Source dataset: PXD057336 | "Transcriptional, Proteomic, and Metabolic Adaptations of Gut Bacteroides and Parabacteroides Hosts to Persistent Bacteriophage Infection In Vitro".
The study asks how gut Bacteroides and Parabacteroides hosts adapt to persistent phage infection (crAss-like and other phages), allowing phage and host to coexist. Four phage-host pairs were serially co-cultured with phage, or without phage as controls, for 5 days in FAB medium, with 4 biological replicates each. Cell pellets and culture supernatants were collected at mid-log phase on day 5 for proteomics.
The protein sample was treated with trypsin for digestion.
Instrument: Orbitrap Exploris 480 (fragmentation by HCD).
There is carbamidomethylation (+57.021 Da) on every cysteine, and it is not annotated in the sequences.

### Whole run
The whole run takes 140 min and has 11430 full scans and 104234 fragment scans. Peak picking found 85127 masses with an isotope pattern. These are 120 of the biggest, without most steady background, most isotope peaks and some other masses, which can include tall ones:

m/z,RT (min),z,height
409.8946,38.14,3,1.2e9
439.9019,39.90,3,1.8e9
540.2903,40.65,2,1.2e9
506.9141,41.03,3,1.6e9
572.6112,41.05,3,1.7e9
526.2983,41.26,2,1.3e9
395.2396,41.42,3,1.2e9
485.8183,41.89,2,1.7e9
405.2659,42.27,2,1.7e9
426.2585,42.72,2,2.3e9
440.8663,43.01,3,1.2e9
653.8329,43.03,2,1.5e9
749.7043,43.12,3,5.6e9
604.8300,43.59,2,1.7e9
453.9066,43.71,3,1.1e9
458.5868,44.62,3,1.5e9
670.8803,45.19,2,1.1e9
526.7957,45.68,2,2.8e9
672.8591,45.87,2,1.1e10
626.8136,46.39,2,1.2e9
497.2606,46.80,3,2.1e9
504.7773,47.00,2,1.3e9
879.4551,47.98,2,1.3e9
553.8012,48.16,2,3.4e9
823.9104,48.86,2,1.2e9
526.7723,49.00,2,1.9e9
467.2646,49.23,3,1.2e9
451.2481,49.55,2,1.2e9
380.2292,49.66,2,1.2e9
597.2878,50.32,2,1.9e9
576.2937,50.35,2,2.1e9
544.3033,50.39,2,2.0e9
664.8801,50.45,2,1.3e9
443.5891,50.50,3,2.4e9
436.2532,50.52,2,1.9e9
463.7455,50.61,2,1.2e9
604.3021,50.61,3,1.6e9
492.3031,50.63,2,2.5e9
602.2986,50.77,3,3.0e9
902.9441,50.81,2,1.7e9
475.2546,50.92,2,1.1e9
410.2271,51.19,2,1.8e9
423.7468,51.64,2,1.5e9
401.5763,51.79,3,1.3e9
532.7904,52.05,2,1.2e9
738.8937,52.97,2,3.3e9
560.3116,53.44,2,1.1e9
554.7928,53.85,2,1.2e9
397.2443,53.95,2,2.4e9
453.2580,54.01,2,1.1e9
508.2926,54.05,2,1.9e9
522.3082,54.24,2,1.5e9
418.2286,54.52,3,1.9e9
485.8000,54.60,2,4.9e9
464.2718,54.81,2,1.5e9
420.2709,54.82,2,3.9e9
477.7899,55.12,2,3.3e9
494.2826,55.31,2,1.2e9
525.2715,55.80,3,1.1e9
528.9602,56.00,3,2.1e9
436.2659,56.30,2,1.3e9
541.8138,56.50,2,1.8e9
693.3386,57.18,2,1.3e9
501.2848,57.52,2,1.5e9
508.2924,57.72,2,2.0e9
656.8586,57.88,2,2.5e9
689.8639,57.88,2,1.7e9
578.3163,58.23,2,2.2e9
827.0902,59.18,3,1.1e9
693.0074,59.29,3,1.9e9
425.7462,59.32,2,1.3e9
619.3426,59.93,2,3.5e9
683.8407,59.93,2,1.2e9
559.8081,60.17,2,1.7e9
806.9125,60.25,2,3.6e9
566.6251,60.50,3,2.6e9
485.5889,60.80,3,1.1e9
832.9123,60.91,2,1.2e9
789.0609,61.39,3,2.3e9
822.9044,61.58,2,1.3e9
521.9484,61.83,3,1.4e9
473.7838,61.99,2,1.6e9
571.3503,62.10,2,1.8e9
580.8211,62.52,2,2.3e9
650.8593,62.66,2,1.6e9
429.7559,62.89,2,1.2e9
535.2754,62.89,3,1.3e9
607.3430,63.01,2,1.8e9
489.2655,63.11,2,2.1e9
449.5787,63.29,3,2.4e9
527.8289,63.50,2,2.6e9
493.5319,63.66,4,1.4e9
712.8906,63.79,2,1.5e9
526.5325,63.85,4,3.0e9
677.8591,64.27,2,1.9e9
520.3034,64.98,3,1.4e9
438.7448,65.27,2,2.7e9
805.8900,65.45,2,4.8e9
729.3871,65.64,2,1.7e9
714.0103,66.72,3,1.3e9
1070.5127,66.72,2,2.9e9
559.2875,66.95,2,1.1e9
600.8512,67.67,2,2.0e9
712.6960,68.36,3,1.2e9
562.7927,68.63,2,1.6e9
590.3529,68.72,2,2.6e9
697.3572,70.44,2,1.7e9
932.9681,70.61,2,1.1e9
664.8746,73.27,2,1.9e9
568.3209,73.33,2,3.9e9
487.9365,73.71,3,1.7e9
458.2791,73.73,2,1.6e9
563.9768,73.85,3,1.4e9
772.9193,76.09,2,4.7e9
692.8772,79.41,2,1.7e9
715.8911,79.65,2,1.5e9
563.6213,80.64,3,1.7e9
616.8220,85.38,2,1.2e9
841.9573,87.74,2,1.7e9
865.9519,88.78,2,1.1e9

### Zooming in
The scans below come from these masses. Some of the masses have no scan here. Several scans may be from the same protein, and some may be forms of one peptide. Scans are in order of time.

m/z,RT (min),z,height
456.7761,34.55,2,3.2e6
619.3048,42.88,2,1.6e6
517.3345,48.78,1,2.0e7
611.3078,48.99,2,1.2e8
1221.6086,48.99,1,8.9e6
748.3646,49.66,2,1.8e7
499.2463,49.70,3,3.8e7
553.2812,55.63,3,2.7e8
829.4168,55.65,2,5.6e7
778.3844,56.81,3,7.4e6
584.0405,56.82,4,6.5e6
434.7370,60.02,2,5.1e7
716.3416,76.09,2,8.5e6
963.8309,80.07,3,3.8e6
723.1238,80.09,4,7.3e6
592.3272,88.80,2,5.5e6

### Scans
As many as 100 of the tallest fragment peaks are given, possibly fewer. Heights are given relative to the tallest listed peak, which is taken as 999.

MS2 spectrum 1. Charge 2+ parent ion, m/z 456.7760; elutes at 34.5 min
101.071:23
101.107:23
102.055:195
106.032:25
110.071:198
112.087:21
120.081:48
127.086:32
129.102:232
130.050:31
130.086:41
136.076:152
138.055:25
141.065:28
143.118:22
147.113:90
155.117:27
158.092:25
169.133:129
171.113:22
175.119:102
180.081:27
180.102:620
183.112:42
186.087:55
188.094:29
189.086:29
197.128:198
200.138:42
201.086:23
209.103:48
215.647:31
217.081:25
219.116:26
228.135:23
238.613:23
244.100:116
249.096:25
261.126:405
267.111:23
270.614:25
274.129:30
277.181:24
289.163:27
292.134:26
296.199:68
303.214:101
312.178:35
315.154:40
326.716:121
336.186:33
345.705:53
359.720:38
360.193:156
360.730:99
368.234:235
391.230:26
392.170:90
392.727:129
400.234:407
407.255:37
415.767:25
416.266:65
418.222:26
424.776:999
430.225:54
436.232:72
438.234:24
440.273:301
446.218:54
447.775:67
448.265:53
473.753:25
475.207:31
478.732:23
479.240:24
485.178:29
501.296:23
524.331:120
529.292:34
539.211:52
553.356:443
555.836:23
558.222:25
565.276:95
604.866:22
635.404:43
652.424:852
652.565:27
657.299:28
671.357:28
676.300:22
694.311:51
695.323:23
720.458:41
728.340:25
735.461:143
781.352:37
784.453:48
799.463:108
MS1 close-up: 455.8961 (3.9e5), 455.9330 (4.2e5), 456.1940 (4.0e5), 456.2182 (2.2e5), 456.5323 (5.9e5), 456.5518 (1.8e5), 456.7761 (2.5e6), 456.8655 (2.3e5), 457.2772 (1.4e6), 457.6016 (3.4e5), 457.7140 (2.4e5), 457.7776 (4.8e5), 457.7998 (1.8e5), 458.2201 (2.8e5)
Labelled peaks: 147.113 is y1; 303.214 is y2; 440.273 is y3; 553.356 is y4; 277.181 is y4^2; 652.424 is y5; 326.716 is y5^2; 799.463 is y6; 400.234 is y6^2; 261.126 is b2; 360.193 is b3; 129.102 is y1-18; 130.086 is y1-17; 635.404 is y5-17; 735.461 is y6-64; 368.234 is y6-64^2; 197.128 is b2-64; 296.199 is b3-64; 424.776 is prec-64^2; 447.775 is prec-18^2; 448.265 is prec-17^2; 101.107 is imm. K; 110.071 is imm. H; 112.087 is imm. R-17
Hits: {"LM[Oxidation]VLHRK": "99%"}
From: S-adenosylmethionine:tRNA ribosyltransferase-isomerase (queA, A0A414L0G7, Bacteroides intestinalis)
Apparently also in the isolation window: HAM[Oxidation]ETSEEFNR/3 at m/z 456.19, with 175.119 is y1; 209.103 is b2; 289.163 is y2; 436.232 is y3; 485.178 is b4; 565.276 is y4; 694.311 is y5; 781.352 is y6

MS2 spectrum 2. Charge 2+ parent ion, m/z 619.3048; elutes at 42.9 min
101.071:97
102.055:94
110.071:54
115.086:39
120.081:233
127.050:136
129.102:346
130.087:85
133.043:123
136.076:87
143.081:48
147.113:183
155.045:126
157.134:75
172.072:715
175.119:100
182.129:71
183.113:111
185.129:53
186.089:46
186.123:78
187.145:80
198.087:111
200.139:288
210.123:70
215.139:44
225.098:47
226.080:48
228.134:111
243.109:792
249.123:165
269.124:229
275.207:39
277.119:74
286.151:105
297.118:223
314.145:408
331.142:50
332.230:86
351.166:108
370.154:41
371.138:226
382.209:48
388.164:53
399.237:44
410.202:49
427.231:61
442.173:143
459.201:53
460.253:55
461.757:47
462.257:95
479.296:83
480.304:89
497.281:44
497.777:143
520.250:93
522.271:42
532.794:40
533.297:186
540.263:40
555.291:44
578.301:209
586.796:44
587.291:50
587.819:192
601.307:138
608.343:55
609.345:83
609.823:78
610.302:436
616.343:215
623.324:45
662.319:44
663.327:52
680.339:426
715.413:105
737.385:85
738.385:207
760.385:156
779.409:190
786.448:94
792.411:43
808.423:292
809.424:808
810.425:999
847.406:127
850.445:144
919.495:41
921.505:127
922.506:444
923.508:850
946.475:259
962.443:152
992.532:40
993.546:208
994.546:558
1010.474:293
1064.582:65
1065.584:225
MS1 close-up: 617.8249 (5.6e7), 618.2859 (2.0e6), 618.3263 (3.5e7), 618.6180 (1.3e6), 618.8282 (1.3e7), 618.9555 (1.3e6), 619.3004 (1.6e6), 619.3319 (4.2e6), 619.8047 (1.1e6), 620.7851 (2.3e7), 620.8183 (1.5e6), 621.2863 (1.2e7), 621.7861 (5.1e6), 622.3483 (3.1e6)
Labelled peaks: 175.119 is y1; 522.271 is y4; 623.324 is y5; 680.339 is y6; 779.409 is y7; 850.445 is y8; 1010.474 is y9; 228.134 is b2; 388.164 is b3; 459.201 is b4; 616.343 is y6-64; 715.413 is y7-64; 786.448 is y8-64; 946.475 is y9-64; 210.123 is b2-18; 370.154 is b3-18; 371.138 is b3-17; 442.173 is b4-17; 540.263 is b5-18; 101.071 is a1; 200.139 is a2; 610.302 is prec-18^2; 133.043 is imm. C(cam)
Hits: {"QVCAVGTTVM[Oxidation]R": "99%"}
From: S-adenosylmethionine:tRNA ribosyltransferase-isomerase (queA, A0A414L0G7, Bacteroides intestinalis)

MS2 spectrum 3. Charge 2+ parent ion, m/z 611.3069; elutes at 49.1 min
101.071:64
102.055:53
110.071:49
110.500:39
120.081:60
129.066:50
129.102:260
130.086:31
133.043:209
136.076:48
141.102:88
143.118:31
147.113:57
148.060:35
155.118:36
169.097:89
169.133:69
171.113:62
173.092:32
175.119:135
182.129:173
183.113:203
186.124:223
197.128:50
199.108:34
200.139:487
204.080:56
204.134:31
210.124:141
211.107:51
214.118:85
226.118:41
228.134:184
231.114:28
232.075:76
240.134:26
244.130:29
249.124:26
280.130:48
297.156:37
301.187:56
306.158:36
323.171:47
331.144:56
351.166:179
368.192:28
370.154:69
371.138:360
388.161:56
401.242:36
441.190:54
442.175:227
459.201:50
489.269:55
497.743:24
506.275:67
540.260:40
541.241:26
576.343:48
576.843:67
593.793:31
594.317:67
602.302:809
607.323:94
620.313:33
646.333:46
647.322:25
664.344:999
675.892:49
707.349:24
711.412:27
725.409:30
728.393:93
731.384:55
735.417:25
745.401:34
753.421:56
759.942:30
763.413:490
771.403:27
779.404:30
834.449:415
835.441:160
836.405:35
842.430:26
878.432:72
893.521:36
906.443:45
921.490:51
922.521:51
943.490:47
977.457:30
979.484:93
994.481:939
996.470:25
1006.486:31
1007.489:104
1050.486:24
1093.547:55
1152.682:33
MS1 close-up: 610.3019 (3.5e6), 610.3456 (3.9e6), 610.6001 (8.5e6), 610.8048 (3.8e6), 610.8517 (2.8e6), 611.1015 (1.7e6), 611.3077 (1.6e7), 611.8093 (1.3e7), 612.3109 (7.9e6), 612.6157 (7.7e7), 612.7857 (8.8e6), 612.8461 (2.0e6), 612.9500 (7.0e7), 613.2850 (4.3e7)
Relative to scan 2, this peptide measures about 16.00 Da lighter. Recurring here: scan 2's b2, b3, b4 and y1. Shifted by that mass: scan 2's y4 to 506.275, y5 to 607.323, y6 to 664.344, y7 to 763.413, y8 to 834.449.
Labelled peaks: 175.119 is y1; 306.158 is y2; 506.275 is y4; 607.323 is y5; 664.344 is y6; 763.413 is y7; 834.449 is y8; 994.481 is y9; 497.743 is y9^2; 1093.547 is y10; 228.134 is b2; 388.161 is b3; 459.201 is b4; 646.333 is y6-18; 647.322 is y6-17; 745.401 is y7-18; 977.457 is y9-17; 210.124 is b2-18; 211.107 is b2-17; 370.154 is b3-18; 371.138 is b3-17; 441.190 is b4-18; 442.175 is b4-17; 540.260 is b5-18; 541.241 is b5-17; 101.071 is a1; 200.139 is a2; 602.302 is prec-18^2; 143.118 is AV-28 internal; 171.113 is AV internal; 204.080 is CA-28 internal; 231.114 is VM internal; 232.075 is CA internal; 331.144 is VCA internal; 133.043 is imm. C(cam)
Hits: {"QVCAVGTTVMR": "99%"}
From: S-adenosylmethionine:tRNA ribosyltransferase-isomerase (queA, A0A414L0G7, Bacteroides intestinalis)

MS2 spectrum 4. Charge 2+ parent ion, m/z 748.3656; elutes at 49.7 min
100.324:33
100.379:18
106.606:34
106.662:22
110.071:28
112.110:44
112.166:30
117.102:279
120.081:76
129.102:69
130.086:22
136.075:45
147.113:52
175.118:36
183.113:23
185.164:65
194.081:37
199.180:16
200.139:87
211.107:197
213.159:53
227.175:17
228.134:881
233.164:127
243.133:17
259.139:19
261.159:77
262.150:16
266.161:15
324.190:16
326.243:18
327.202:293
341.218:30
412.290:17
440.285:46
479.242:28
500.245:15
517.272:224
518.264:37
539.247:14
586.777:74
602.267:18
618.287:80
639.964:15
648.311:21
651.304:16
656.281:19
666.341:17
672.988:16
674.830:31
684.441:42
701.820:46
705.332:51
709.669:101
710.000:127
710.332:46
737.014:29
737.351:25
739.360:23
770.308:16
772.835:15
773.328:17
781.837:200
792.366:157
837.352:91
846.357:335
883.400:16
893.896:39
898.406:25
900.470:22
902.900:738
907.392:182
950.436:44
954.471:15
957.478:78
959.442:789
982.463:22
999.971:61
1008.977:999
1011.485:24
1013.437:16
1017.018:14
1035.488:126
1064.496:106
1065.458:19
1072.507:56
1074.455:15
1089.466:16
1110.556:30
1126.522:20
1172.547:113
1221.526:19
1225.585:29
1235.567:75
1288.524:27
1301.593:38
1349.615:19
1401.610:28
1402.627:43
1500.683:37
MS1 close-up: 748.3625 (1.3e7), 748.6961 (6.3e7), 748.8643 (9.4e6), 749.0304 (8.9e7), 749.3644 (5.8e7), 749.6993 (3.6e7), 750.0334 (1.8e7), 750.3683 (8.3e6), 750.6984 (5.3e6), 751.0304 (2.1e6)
Labelled peaks: 147.113 is y1; 666.341 is y5; 957.478 is y8; 479.242 is y8^2; 1072.507 is y9; 1235.567 is y10; 618.287 is y10^2; 674.830 is y11^2; 261.159 is b2; 539.247 is b4; 1074.455 is b9; 1221.526 is b10; 1349.615 is b11; 129.102 is y1-18; 130.086 is y1-17; 233.164 is a2; 739.360 is prec-18^2; 110.071 is imm. H; 120.081 is imm. F; 136.075 is imm. Y
Hits: {"FLYDGPHDEFKK": "90%"}
From: S-adenosylmethionine:tRNA ribosyltransferase-isomerase (queA, A0A414L0G7, Bacteroides intestinalis)
Apparently also in the isolation window: VQVILECTEHKDSGMPGTSR/3 at m/z 748.70, with 175.118 is y1; 228.134 is b2; 262.150 is y2; 327.202 is b3; 440.285 is b4; 517.272 is y5; 648.311 is y6; 705.332 is y7; 792.366 is y8; 907.392 is y9; 1035.488 is y10; 1172.547 is y11; 1301.593 is y12

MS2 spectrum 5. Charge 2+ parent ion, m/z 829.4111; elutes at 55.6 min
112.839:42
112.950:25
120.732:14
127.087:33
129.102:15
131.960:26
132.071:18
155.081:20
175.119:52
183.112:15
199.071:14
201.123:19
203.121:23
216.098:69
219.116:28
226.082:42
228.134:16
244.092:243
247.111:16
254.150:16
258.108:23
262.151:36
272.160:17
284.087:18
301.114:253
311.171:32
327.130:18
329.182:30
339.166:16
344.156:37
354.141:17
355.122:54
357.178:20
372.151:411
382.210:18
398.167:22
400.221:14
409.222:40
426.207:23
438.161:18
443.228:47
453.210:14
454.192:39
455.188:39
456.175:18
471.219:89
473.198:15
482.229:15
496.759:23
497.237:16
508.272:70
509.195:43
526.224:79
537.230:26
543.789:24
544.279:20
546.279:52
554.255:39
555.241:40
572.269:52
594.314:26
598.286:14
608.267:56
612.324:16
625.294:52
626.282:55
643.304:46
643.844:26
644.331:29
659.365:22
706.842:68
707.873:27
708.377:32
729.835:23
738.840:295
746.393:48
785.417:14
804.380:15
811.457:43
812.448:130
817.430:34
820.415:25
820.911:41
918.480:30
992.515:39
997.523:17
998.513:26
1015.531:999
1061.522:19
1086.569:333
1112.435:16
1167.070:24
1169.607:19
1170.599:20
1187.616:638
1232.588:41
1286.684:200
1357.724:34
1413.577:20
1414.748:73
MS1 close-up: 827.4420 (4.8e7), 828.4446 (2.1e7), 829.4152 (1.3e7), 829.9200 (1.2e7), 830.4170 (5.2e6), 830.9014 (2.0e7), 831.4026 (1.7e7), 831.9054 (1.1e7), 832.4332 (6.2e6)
Labelled peaks: 175.119 is y1; 262.151 is y2; 409.222 is y3; 546.279 is y4; 659.365 is y5; 746.393 is y6; 817.430 is y7; 918.480 is y8; 1015.531 is y9; 508.272 is y9^2; 1086.569 is y10; 543.789 is y10^2; 1187.616 is y11; 594.314 is y11^2; 1286.684 is y12; 643.844 is y12^2; 1357.724 is y13; 1414.748 is y14; 707.873 is y14^2; 244.092 is b2; 301.114 is b3; 372.151 is b4; 471.219 is b5; 572.269 is b6; 643.304 is b7; 997.523 is y9-18; 998.513 is y9-17; 1169.607 is y11-18; 1170.599 is y11-17; 226.082 is b2-18; 284.087 is b3-17; 354.141 is b4-18; 355.122 is b4-17; 453.210 is b5-18; 454.192 is b5-17; 554.255 is b6-18; 555.241 is b6-17; 625.294 is b7-18; 626.282 is b7-17; 1232.588 is b13-17; 216.098 is a2; 344.156 is a4; 443.228 is a5; 820.415 is prec-18^2; 820.911 is prec-17^2; 183.112 is VT-18 internal; 201.123 is VT internal; 228.134 is GAV internal; 254.150 is AVT-18 internal; 258.108 is EGA internal; 272.160 is AVT internal; 329.182 is GAVT internal; 357.178 is EGAV internal; 708.377 is y14^2 M+1
Hits: {"NEGAVTAPTASLHFSR": "90%"}
From: S-adenosylmethionine:tRNA ribosyltransferase-isomerase (queA, A0A414L0G7, Bacteroides intestinalis)

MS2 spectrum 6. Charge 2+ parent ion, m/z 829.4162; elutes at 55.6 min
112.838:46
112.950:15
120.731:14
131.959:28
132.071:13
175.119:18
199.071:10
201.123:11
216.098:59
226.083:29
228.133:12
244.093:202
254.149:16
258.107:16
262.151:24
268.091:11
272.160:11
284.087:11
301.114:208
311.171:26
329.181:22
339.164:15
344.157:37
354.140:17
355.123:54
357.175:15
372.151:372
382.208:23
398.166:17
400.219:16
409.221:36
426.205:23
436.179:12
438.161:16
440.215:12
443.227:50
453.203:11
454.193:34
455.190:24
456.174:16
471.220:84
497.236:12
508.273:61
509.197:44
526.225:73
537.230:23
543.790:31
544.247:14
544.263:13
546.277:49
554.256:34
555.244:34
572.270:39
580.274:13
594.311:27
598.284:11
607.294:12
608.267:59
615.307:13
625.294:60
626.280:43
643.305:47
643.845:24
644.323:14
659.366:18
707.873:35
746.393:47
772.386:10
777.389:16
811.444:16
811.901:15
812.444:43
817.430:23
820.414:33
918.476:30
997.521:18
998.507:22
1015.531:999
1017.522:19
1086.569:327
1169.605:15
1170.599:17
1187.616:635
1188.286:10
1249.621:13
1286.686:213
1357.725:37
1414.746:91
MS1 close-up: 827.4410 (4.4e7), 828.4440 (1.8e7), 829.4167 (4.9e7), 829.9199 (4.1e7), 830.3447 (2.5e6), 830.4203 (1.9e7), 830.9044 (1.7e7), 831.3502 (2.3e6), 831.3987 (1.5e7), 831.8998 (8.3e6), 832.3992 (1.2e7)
The same precursor as scan 5 and at about the same time. The peaks in common include that scan's y10^2, y11, y11^2, y12, y12^2, y13, y14 and y14^2.
Labelled peaks: 175.119 is y1; 262.151 is y2; 409.221 is y3; 546.277 is y4; 659.366 is y5; 746.393 is y6; 817.430 is y7; 918.476 is y8; 1015.531 is y9; 508.273 is y9^2; 1086.569 is y10; 543.790 is y10^2; 1187.616 is y11; 594.311 is y11^2; 1286.686 is y12; 643.845 is y12^2; 1357.725 is y13; 1414.746 is y14; 707.873 is y14^2; 244.093 is b2; 301.114 is b3; 372.151 is b4; 471.220 is b5; 572.270 is b6; 643.305 is b7; 1249.621 is b13; 997.521 is y9-18; 998.507 is y9-17; 1169.605 is y11-18; 1170.599 is y11-17; 226.083 is b2-18; 284.087 is b3-17; 354.140 is b4-18; 355.123 is b4-17; 454.193 is b5-17; 554.256 is b6-18; 555.244 is b6-17; 625.294 is b7-18; 626.280 is b7-17; 216.098 is a2; 344.157 is a4; 443.227 is a5; 615.307 is a7; 820.414 is prec-18^2; 201.123 is VT internal; 228.133 is GAV internal; 254.149 is AVT-18 internal; 258.107 is EGA internal; 272.160 is AVT internal; 329.181 is GAVT internal; 357.175 is EGAV internal
Hits: {"NEGAVTAPTASLHFSR": "99%"}
From: S-adenosylmethionine:tRNA ribosyltransferase-isomerase (queA, A0A414L0G7, Bacteroides intestinalis)

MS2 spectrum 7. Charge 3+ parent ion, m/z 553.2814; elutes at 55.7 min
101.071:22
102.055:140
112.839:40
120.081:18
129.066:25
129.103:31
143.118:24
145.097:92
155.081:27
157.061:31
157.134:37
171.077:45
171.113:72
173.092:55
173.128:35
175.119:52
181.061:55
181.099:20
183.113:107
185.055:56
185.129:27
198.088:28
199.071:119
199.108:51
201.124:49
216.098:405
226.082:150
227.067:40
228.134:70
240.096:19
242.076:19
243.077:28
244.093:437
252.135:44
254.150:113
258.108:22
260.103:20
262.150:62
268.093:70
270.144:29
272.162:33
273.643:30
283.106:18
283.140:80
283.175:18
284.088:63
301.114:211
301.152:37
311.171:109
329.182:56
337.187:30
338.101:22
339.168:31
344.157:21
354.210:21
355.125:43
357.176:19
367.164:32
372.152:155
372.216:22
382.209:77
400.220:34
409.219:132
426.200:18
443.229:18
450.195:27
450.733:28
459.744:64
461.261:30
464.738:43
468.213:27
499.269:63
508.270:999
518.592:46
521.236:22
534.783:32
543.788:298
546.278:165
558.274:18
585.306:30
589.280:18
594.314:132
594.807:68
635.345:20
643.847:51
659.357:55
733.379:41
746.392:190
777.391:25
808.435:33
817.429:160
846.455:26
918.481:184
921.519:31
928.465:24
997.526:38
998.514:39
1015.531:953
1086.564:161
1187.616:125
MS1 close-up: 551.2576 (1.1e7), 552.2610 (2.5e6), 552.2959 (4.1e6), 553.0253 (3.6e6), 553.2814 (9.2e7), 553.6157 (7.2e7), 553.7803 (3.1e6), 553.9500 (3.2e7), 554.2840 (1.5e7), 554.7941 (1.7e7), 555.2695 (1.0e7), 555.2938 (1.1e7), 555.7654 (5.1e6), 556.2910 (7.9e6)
Same neutral mass as scan 6, at another charge and at about the same time. The peaks in common include scan 6's y8, y9, y9^2, y10, y10^2, y11, y11^2 and y12^2.
Labelled peaks: 175.119 is y1; 262.150 is y2; 409.219 is y3; 546.278 is y4; 273.643 is y4^2; 659.357 is y5; 746.392 is y6; 817.429 is y7; 918.481 is y8; 459.744 is y8^2; 1015.531 is y9; 508.270 is y9^2; 1086.564 is y10; 543.788 is y10^2; 1187.616 is y11; 594.314 is y11^2; 643.847 is y12^2; 244.093 is b2; 301.114 is b3; 372.152 is b4; 450.733 is y8-18^2; 997.526 is y9-18; 998.514 is y9-17; 499.269 is y9-18^2; 534.783 is y10-18^2; 585.306 is y11-18^2; 226.082 is b2-18; 227.067 is b2-17; 283.106 is b3-18; 284.088 is b3-17; 355.125 is b4-17; 216.098 is a2; 344.157 is a4; 101.071 is GA-28 internal; 129.066 is GA internal; 143.118 is AV-28 internal; 145.097 is TA-28 internal; 155.081 is TA-18 internal; 171.113 is AV internal; 173.092 is TA internal; 173.128 is VT-28 internal; 181.099 is PT-18 internal; 183.113 is VT-18 internal; 199.108 is PT internal; 201.124 is VT internal; 228.134 is GAV internal; 240.096 is EGA-18 internal; 252.135 is TAP-18 internal; 254.150 is AVT-18 internal; 258.108 is EGA internal; 270.144 is TAP internal; 272.162 is AVT internal; 329.182 is GAVT internal; 357.176 is EGAV internal; 102.055 is imm. E; 120.081 is imm. F
Hits: {"NEGAVTAPTASLHFSR": "99%"}
From: S-adenosylmethionine:tRNA ribosyltransferase-isomerase (queA, A0A414L0G7, Bacteroides intestinalis)

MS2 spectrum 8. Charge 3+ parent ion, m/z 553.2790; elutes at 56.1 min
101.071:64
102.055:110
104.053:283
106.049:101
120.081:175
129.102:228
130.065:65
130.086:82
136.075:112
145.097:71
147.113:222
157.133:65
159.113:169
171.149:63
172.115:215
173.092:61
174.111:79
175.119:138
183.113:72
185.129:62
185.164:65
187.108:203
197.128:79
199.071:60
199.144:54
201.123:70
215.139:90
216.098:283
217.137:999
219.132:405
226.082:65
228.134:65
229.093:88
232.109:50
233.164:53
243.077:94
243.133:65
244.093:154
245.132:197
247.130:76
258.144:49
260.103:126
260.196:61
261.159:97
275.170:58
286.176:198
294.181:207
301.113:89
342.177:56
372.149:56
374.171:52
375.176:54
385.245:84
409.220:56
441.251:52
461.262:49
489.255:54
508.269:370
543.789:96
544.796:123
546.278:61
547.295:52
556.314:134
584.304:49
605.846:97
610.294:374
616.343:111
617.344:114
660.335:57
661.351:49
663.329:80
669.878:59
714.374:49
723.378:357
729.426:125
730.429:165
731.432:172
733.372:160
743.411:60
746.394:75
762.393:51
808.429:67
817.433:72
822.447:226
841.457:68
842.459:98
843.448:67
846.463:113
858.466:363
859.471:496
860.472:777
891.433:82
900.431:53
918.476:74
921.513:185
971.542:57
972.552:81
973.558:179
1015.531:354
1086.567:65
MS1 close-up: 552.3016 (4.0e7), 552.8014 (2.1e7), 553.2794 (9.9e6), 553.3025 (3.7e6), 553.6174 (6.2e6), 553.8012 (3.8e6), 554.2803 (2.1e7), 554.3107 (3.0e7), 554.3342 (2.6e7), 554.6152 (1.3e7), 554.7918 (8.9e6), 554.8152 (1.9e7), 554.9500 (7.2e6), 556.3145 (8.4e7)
The same neutral mass as scan 6, in a different charge state. Recurring here: that scan's y4, y6, y7, y8, y9, y9^2, y10 and y10^2.
Labelled peaks: 175.119 is y1; 409.220 is y3; 546.278 is y4; 746.394 is y6; 817.433 is y7; 918.476 is y8; 1015.531 is y9; 508.269 is y9^2; 1086.567 is y10; 543.789 is y10^2; 244.093 is b2; 301.113 is b3; 372.149 is b4; 226.082 is b2-18; 216.098 is a2; 102.055 is imm. E; 120.081 is imm. F
Hits: {"NEGAVTAPTASLHFSR": "99%"}
From: S-adenosylmethionine:tRNA ribosyltransferase-isomerase (queA, A0A414L0G7, Bacteroides intestinalis)
Apparently also in the isolation window: MIEINNLQK/2 at m/z 551.80, with 147.113 is y1; 245.132 is b2; 275.170 is y2; 374.171 is b3; 616.343 is y5; 729.426 is y6; 858.466 is y7

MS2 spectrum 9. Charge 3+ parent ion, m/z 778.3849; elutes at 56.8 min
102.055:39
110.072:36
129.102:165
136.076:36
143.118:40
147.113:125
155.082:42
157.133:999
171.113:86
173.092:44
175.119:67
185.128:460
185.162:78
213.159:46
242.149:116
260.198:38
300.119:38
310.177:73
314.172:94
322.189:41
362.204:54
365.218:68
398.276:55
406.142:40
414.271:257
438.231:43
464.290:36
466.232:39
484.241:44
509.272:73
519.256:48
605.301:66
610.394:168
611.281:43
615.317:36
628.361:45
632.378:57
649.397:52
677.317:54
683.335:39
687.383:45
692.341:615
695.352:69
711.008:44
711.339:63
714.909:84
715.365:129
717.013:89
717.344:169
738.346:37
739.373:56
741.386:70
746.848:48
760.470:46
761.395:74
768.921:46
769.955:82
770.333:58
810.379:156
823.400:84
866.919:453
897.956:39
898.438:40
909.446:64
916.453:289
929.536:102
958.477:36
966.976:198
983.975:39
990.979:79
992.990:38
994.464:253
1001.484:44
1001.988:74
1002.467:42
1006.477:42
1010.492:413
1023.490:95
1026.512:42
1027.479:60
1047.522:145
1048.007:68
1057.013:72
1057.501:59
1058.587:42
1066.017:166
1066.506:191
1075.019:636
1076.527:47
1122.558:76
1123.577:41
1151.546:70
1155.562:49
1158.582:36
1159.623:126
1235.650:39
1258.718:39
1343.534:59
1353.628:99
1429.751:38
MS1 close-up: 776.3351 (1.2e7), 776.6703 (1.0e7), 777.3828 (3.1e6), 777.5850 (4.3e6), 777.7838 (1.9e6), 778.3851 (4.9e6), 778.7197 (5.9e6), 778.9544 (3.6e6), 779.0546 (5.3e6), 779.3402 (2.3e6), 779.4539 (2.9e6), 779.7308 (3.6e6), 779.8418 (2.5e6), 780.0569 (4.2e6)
Labelled peaks: 147.113 is y1; 362.204 is y3; 605.301 is y5; 994.464 is y8; 1122.558 is y9; 1235.650 is y10; 715.365 is y12^2; 823.400 is y14^2; 866.919 is y15^2; 916.453 is y16^2; 966.976 is y17^2; 1010.492 is y18^2; 1075.019 is y19^2; 717.013 is y19^3; 185.128 is b2; 314.172 is b3; 129.102 is y1-18; 173.092 is y3-17^2; 1001.484 is y18-18^2; 1001.988 is y18-17^2; 1066.017 is y19-18^2; 1066.506 is y19-17^2; 484.241 is b5-18; 157.133 is a2; 102.055 is imm. E; 110.072 is imm. H; 136.076 is imm. Y; 717.344 is y19^3 M+1
Hits: {"AIESTVSTDGHLKPYEGWTNK": "99%"}
From: S-adenosylmethionine:tRNA ribosyltransferase-isomerase (queA, A0A414L0G7, Bacteroides intestinalis)

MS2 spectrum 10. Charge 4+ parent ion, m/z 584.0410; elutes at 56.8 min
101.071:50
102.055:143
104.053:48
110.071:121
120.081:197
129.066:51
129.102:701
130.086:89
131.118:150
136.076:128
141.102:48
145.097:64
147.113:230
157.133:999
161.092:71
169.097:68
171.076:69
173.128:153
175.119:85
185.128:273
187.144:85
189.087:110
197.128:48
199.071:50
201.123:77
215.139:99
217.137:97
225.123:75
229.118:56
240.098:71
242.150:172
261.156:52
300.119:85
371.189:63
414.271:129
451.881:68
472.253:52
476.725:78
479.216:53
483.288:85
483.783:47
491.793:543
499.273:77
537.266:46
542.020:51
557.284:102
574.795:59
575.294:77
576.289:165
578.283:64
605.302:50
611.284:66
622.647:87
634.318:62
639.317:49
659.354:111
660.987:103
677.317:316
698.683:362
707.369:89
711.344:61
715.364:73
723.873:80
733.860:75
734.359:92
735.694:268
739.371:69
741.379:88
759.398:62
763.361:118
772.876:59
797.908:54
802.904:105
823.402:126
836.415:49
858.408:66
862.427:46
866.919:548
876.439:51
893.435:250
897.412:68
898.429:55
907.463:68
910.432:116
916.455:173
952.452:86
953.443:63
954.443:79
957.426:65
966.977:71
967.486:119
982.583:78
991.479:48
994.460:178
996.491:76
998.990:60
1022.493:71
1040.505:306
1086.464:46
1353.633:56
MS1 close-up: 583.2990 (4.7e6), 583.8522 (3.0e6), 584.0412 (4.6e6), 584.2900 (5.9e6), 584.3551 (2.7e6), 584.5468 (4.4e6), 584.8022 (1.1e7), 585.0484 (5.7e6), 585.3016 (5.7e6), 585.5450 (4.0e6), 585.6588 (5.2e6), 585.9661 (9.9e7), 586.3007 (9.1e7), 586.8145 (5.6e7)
Same neutral mass as scan 9, in a different charge state and at about the same time. Recurring here: scan 9's y1, y5, y8, y12^2, y14^2, y15^2, y16^2 and y17^2.
Labelled peaks: 147.113 is y1; 261.156 is y2; 605.302 is y5; 897.412 is y7; 994.460 is y8; 715.364 is y12^2; 772.876 is y13^2; 823.402 is y14^2; 866.919 is y15^2; 578.283 is y15^3; 916.455 is y16^2; 966.977 is y17^2; 185.128 is b2; 893.435 is b17^2; 129.102 is y1-18; 130.086 is y1-17; 858.408 is y15-17^2; 157.133 is a2; 102.055 is imm. E; 110.071 is imm. H; 136.076 is imm. Y; 967.486 is y17^2 M+1
Hits: {"AIESTVSTDGHLKPYEGWTNK": "99%"}
From: S-adenosylmethionine:tRNA ribosyltransferase-isomerase (queA, A0A414L0G7, Bacteroides intestinalis)
Apparently also in the isolation window: KFGEGIFGADK/2 at m/z 584.80, with 537.266 is y5; 707.369 is y7; 836.415 is y8; 907.463 is b9; 1022.493 is b10; 1040.505 is y10

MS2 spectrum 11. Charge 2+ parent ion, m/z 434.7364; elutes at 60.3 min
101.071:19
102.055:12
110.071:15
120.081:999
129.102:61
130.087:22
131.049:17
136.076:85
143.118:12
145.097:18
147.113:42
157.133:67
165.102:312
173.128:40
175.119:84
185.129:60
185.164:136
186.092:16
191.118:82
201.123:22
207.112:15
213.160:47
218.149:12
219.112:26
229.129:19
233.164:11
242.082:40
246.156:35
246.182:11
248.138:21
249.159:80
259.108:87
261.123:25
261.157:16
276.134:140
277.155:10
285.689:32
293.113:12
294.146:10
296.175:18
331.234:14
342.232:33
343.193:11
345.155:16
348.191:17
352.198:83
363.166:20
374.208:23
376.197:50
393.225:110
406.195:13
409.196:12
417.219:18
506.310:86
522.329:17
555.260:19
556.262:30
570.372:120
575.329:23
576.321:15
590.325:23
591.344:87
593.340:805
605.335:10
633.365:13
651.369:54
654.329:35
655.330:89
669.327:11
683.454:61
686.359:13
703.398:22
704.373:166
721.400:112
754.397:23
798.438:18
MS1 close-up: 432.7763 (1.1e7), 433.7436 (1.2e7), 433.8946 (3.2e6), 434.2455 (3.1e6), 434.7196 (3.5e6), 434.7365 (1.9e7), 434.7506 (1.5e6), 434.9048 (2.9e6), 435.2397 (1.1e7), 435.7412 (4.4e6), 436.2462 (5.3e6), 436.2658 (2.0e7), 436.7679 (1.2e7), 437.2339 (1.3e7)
Labelled peaks: 175.119 is y1; 246.156 is y2; 393.225 is y3; 506.310 is y4; 593.340 is y5; 721.400 is y6; 276.134 is b2; 363.166 is b3; 229.129 is y2-17; 376.197 is y3-17; 575.329 is y5-18; 704.373 is y6-17; 352.198 is y6-18^2; 259.108 is b2-17; 345.155 is b3-18; 248.138 is a2; 173.128 is SI-28 internal; 191.118 is FA-28 internal; 201.123 is SI internal; 219.112 is FA internal; 348.191 is SIF internal; 101.071 is imm. Q; 120.081 is imm. F
Hits: {"FQSIFAR": "99%"}
From: S-adenosylmethionine:tRNA ribosyltransferase-isomerase (queA, A0A414L0G7, Bacteroides intestinalis)

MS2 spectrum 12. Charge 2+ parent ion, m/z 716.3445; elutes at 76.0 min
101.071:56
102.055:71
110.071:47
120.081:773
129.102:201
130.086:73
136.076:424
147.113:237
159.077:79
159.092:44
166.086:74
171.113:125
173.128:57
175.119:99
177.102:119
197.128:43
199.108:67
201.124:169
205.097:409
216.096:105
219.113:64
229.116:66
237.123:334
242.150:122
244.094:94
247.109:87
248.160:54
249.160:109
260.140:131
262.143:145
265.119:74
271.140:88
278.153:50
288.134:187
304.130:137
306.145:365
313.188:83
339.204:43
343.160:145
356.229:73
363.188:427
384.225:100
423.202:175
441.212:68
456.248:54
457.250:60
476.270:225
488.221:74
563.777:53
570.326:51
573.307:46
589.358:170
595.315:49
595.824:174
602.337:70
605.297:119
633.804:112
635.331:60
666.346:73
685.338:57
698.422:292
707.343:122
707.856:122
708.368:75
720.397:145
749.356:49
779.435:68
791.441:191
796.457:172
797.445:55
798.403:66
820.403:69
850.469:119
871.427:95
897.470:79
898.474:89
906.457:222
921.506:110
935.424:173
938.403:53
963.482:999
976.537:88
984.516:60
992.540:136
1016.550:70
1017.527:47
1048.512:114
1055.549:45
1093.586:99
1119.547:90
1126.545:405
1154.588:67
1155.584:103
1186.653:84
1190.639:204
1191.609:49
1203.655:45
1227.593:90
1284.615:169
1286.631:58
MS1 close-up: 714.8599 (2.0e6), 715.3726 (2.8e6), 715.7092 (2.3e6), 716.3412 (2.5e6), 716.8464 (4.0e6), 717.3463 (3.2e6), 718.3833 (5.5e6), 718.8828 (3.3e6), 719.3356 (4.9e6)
Labelled peaks: 147.113 is y1; 262.143 is y2; 363.188 is y3; 476.270 is y4; 589.358 is y5; 720.397 is y6; 791.441 is y7; 906.457 is y8; 963.482 is y9; 1126.545 is y10; 563.777 is y10^2; 1227.593 is y11; 1284.615 is y12; 205.097 is b2; 306.145 is b3; 129.102 is y1-18; 130.086 is y1-17; 605.297 is y11-18^2; 633.804 is y12-18^2; 288.134 is b3-18; 938.403 is b9-18; 177.102 is a2; 278.153 is a3; 707.343 is prec-18^2; 159.077 is GT internal; 237.123 is TY-28 internal; 244.094 is GDA internal; 247.109 is TY-18 internal; 265.119 is TY internal; 120.081 is imm. F; 136.076 is imm. Y
Hits: {"FGTYGDAMLITDK": "99%"}
From: S-adenosylmethionine:tRNA ribosyltransferase-isomerase (queA, A0A414L0G7, Bacteroides intestinalis)

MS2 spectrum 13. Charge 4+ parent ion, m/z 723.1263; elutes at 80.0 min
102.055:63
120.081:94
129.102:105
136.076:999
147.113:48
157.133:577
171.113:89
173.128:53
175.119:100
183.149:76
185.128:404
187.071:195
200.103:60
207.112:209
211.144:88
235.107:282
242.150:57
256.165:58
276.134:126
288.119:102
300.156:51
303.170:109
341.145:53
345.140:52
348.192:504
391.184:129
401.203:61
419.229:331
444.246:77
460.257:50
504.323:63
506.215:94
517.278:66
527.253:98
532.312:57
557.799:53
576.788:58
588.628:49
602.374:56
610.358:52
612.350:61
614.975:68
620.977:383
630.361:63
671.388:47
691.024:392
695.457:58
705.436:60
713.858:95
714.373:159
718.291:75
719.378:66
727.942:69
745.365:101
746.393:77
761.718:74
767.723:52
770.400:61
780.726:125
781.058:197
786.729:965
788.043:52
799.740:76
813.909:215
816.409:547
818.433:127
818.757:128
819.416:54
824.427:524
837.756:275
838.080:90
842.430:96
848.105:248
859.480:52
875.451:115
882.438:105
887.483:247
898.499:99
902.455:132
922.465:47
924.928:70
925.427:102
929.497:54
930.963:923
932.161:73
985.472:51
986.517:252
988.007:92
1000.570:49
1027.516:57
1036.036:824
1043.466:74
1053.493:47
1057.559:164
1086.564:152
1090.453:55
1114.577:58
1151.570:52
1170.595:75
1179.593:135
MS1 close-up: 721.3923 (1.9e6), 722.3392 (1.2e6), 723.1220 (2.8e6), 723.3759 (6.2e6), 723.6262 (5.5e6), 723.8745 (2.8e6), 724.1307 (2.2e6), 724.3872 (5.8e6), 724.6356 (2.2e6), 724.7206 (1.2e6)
Labelled peaks: 175.119 is y1; 506.215 is y4; 1043.466 is y9; 713.858 is y12^2; 770.400 is y13^2; 813.909 is y14^2; 882.438 is y15^2; 588.628 is y15^3; 930.963 is y16^2; 620.977 is y16^3; 1036.036 is y18^2; 691.024 is y18^3; 1086.564 is y19^2; 767.723 is y20^3; 1179.593 is y21^2; 786.729 is y21^3; 824.427 is y22^3; 848.105 is y23^3; 902.455 is y24^3; 185.128 is b2; 348.192 is b3; 419.229 is b4; 532.312 is b5; 819.416 is b8; 1027.516 is y18-17^2; 1170.595 is y21-18^2; 157.133 is a2; 504.323 is a5; 171.113 is LG internal; 183.149 is PL-28 internal; 187.071 is GE internal; 207.112 is YA-28 internal; 211.144 is PL internal; 235.107 is YA internal; 242.150 is ALG internal; 288.119 is GET internal; 300.156 is LGE internal; 401.203 is LGET internal; 102.055 is imm. E; 136.076 is imm. Y
Hits: {"ALYALGETPLPHSIINRPVEPDDSER": "99%"}
From: S-adenosylmethionine:tRNA ribosyltransferase-isomerase (queA, A0A414L0G7, Bacteroides intestinalis)
Apparently also in the isolation window: GAFLAGLPGGEESIK/2 at m/z 723.38, with 147.113 is y1; 276.134 is b3; 460.257 is b5; 517.278 is b6; 630.361 is b7; 816.409 is y8; 929.497 is y9; 986.517 is y10; 1057.559 is y11

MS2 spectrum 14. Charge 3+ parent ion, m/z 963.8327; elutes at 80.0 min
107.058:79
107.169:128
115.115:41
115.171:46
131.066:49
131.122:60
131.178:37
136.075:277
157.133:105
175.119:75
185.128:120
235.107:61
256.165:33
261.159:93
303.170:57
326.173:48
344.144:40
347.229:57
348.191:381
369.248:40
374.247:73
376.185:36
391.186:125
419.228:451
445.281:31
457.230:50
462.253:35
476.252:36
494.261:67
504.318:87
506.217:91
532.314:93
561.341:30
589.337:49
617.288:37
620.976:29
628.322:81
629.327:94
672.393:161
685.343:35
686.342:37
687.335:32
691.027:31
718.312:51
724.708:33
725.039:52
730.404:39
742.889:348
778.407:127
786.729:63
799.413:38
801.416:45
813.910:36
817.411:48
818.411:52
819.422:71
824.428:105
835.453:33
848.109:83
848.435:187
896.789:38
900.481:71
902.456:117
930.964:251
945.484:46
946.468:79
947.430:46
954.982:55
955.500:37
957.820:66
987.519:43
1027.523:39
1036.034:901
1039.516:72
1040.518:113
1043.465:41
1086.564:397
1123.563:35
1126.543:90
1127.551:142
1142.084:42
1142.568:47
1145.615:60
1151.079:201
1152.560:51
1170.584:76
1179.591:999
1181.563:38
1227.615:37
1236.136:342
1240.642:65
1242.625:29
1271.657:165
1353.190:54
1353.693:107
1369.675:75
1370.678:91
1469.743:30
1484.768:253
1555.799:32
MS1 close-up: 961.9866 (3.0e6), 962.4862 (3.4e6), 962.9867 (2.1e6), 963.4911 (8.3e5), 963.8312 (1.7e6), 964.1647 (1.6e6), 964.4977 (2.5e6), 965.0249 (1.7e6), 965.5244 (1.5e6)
The same neutral mass as scan 13, at another charge and at about the same time. The peaks in common include scan 13's y4, y9, y14^2, y16^2, y18^2, y19^2, y21^2 and y24^3.
Labelled peaks: 175.119 is y1; 506.217 is y4; 718.312 is y6; 1043.465 is y9; 813.910 is y14^2; 930.964 is y16^2; 987.519 is y17^2; 1036.034 is y18^2; 1086.564 is y19^2; 1151.079 is y20^2; 1179.591 is y21^2; 1236.136 is y22^2; 1271.657 is y23^2; 1353.190 is y24^2; 902.456 is y24^3; 185.128 is b2; 348.191 is b3; 419.228 is b4; 532.314 is b5; 589.337 is b6; 819.422 is b8; 1181.563 is y10-18; 1027.523 is y18-17^2; 1142.084 is y20-18^2; 1142.568 is y20-17^2; 1170.584 is y21-18^2; 1227.615 is y22-17^2; 801.416 is b8-18; 157.133 is a2; 504.318 is a5; 561.341 is a6; 957.820 is prec-18^3; 235.107 is YA internal; 326.173 is PVE internal; 136.075 is imm. Y; 1353.693 is y24^2 M+1
Hits: {"ALYALGETPLPHSIINRPVEPDDSER": "99%"}
From: S-adenosylmethionine:tRNA ribosyltransferase-isomerase (queA, A0A414L0G7, Bacteroides intestinalis)

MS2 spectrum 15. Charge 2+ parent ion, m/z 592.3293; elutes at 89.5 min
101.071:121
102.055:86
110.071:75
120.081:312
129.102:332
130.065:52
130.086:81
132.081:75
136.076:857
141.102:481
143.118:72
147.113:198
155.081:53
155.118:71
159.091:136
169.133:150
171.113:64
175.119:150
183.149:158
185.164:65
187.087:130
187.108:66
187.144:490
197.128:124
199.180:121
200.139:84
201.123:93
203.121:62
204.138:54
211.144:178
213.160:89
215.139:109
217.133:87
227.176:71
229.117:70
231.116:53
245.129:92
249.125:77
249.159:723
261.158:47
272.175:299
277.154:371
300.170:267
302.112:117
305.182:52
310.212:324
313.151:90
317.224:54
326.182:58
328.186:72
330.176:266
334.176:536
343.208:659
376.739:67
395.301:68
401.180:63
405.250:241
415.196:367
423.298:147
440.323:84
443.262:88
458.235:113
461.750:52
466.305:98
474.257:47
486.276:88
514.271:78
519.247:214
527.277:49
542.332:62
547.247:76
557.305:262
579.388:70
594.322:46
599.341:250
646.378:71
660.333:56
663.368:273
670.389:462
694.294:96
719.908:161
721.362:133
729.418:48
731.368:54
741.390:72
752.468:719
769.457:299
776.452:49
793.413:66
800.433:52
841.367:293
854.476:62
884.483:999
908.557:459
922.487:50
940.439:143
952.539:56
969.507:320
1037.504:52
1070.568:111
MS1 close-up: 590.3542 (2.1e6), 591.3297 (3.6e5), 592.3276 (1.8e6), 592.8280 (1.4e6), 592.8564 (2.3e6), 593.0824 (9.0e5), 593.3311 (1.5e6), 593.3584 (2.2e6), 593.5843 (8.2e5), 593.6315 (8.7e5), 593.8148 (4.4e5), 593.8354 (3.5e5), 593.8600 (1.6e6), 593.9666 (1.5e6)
Labelled peaks: 175.119 is y1; 343.208 is y3; 458.235 is y4; 557.305 is y5; 670.389 is y6; 769.457 is y7; 884.483 is y8; 1070.568 is y9; 300.170 is b2; 415.196 is b3; 514.271 is b4; 326.182 is y3-17; 527.277 is y9-17^2; 272.175 is a2; 328.186 is DVL internal; 401.180 is WDV internal; 159.091 is imm. W
Hits: {"LWDVLVDPAR": "99%"}
From: S-adenosylmethionine:tRNA ribosyltransferase-isomerase (queA, A0A414L0G7, Bacteroides intestinalis)

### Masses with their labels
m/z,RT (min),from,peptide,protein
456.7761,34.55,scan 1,LM[Oxidation]VLHRK,queA
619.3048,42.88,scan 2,QVCAVGTTVM[Oxidation]R,queA
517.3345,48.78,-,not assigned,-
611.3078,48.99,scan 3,QVCAVGTTVMR,queA
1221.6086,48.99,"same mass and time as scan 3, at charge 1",QVCAVGTTVMR,queA
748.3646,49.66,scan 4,FLYDGPHDEFKK,queA
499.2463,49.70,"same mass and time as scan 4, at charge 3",FLYDGPHDEFKK,queA
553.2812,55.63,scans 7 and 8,NEGAVTAPTASLHFSR,queA
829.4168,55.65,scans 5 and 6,NEGAVTAPTASLHFSR,queA
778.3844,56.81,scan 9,AIESTVSTDGHLKPYEGWTNK,queA
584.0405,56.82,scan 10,AIESTVSTDGHLKPYEGWTNK,queA
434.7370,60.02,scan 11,FQSIFAR,queA
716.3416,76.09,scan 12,FGTYGDAMLITDK,queA
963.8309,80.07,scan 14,ALYALGETPLPHSIINRPVEPDDSER,queA
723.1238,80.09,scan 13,ALYALGETPLPHSIINRPVEPDDSER,queA
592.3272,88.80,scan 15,LWDVLVDPAR,queA

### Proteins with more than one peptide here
- Scans 1, 2, 3, 4, 5, 6, 7, 8, 9, 10, 11, 12, 13, 14 and 15: 9 peptides of S-adenosylmethionine:tRNA ribosyltransferase-isomerase (queA, A0A414L0G7, Bacteroides intestinalis). These scans cover residues 28-34, 93-102, 135-195, 257-288 and 340-352 of its 352 residues.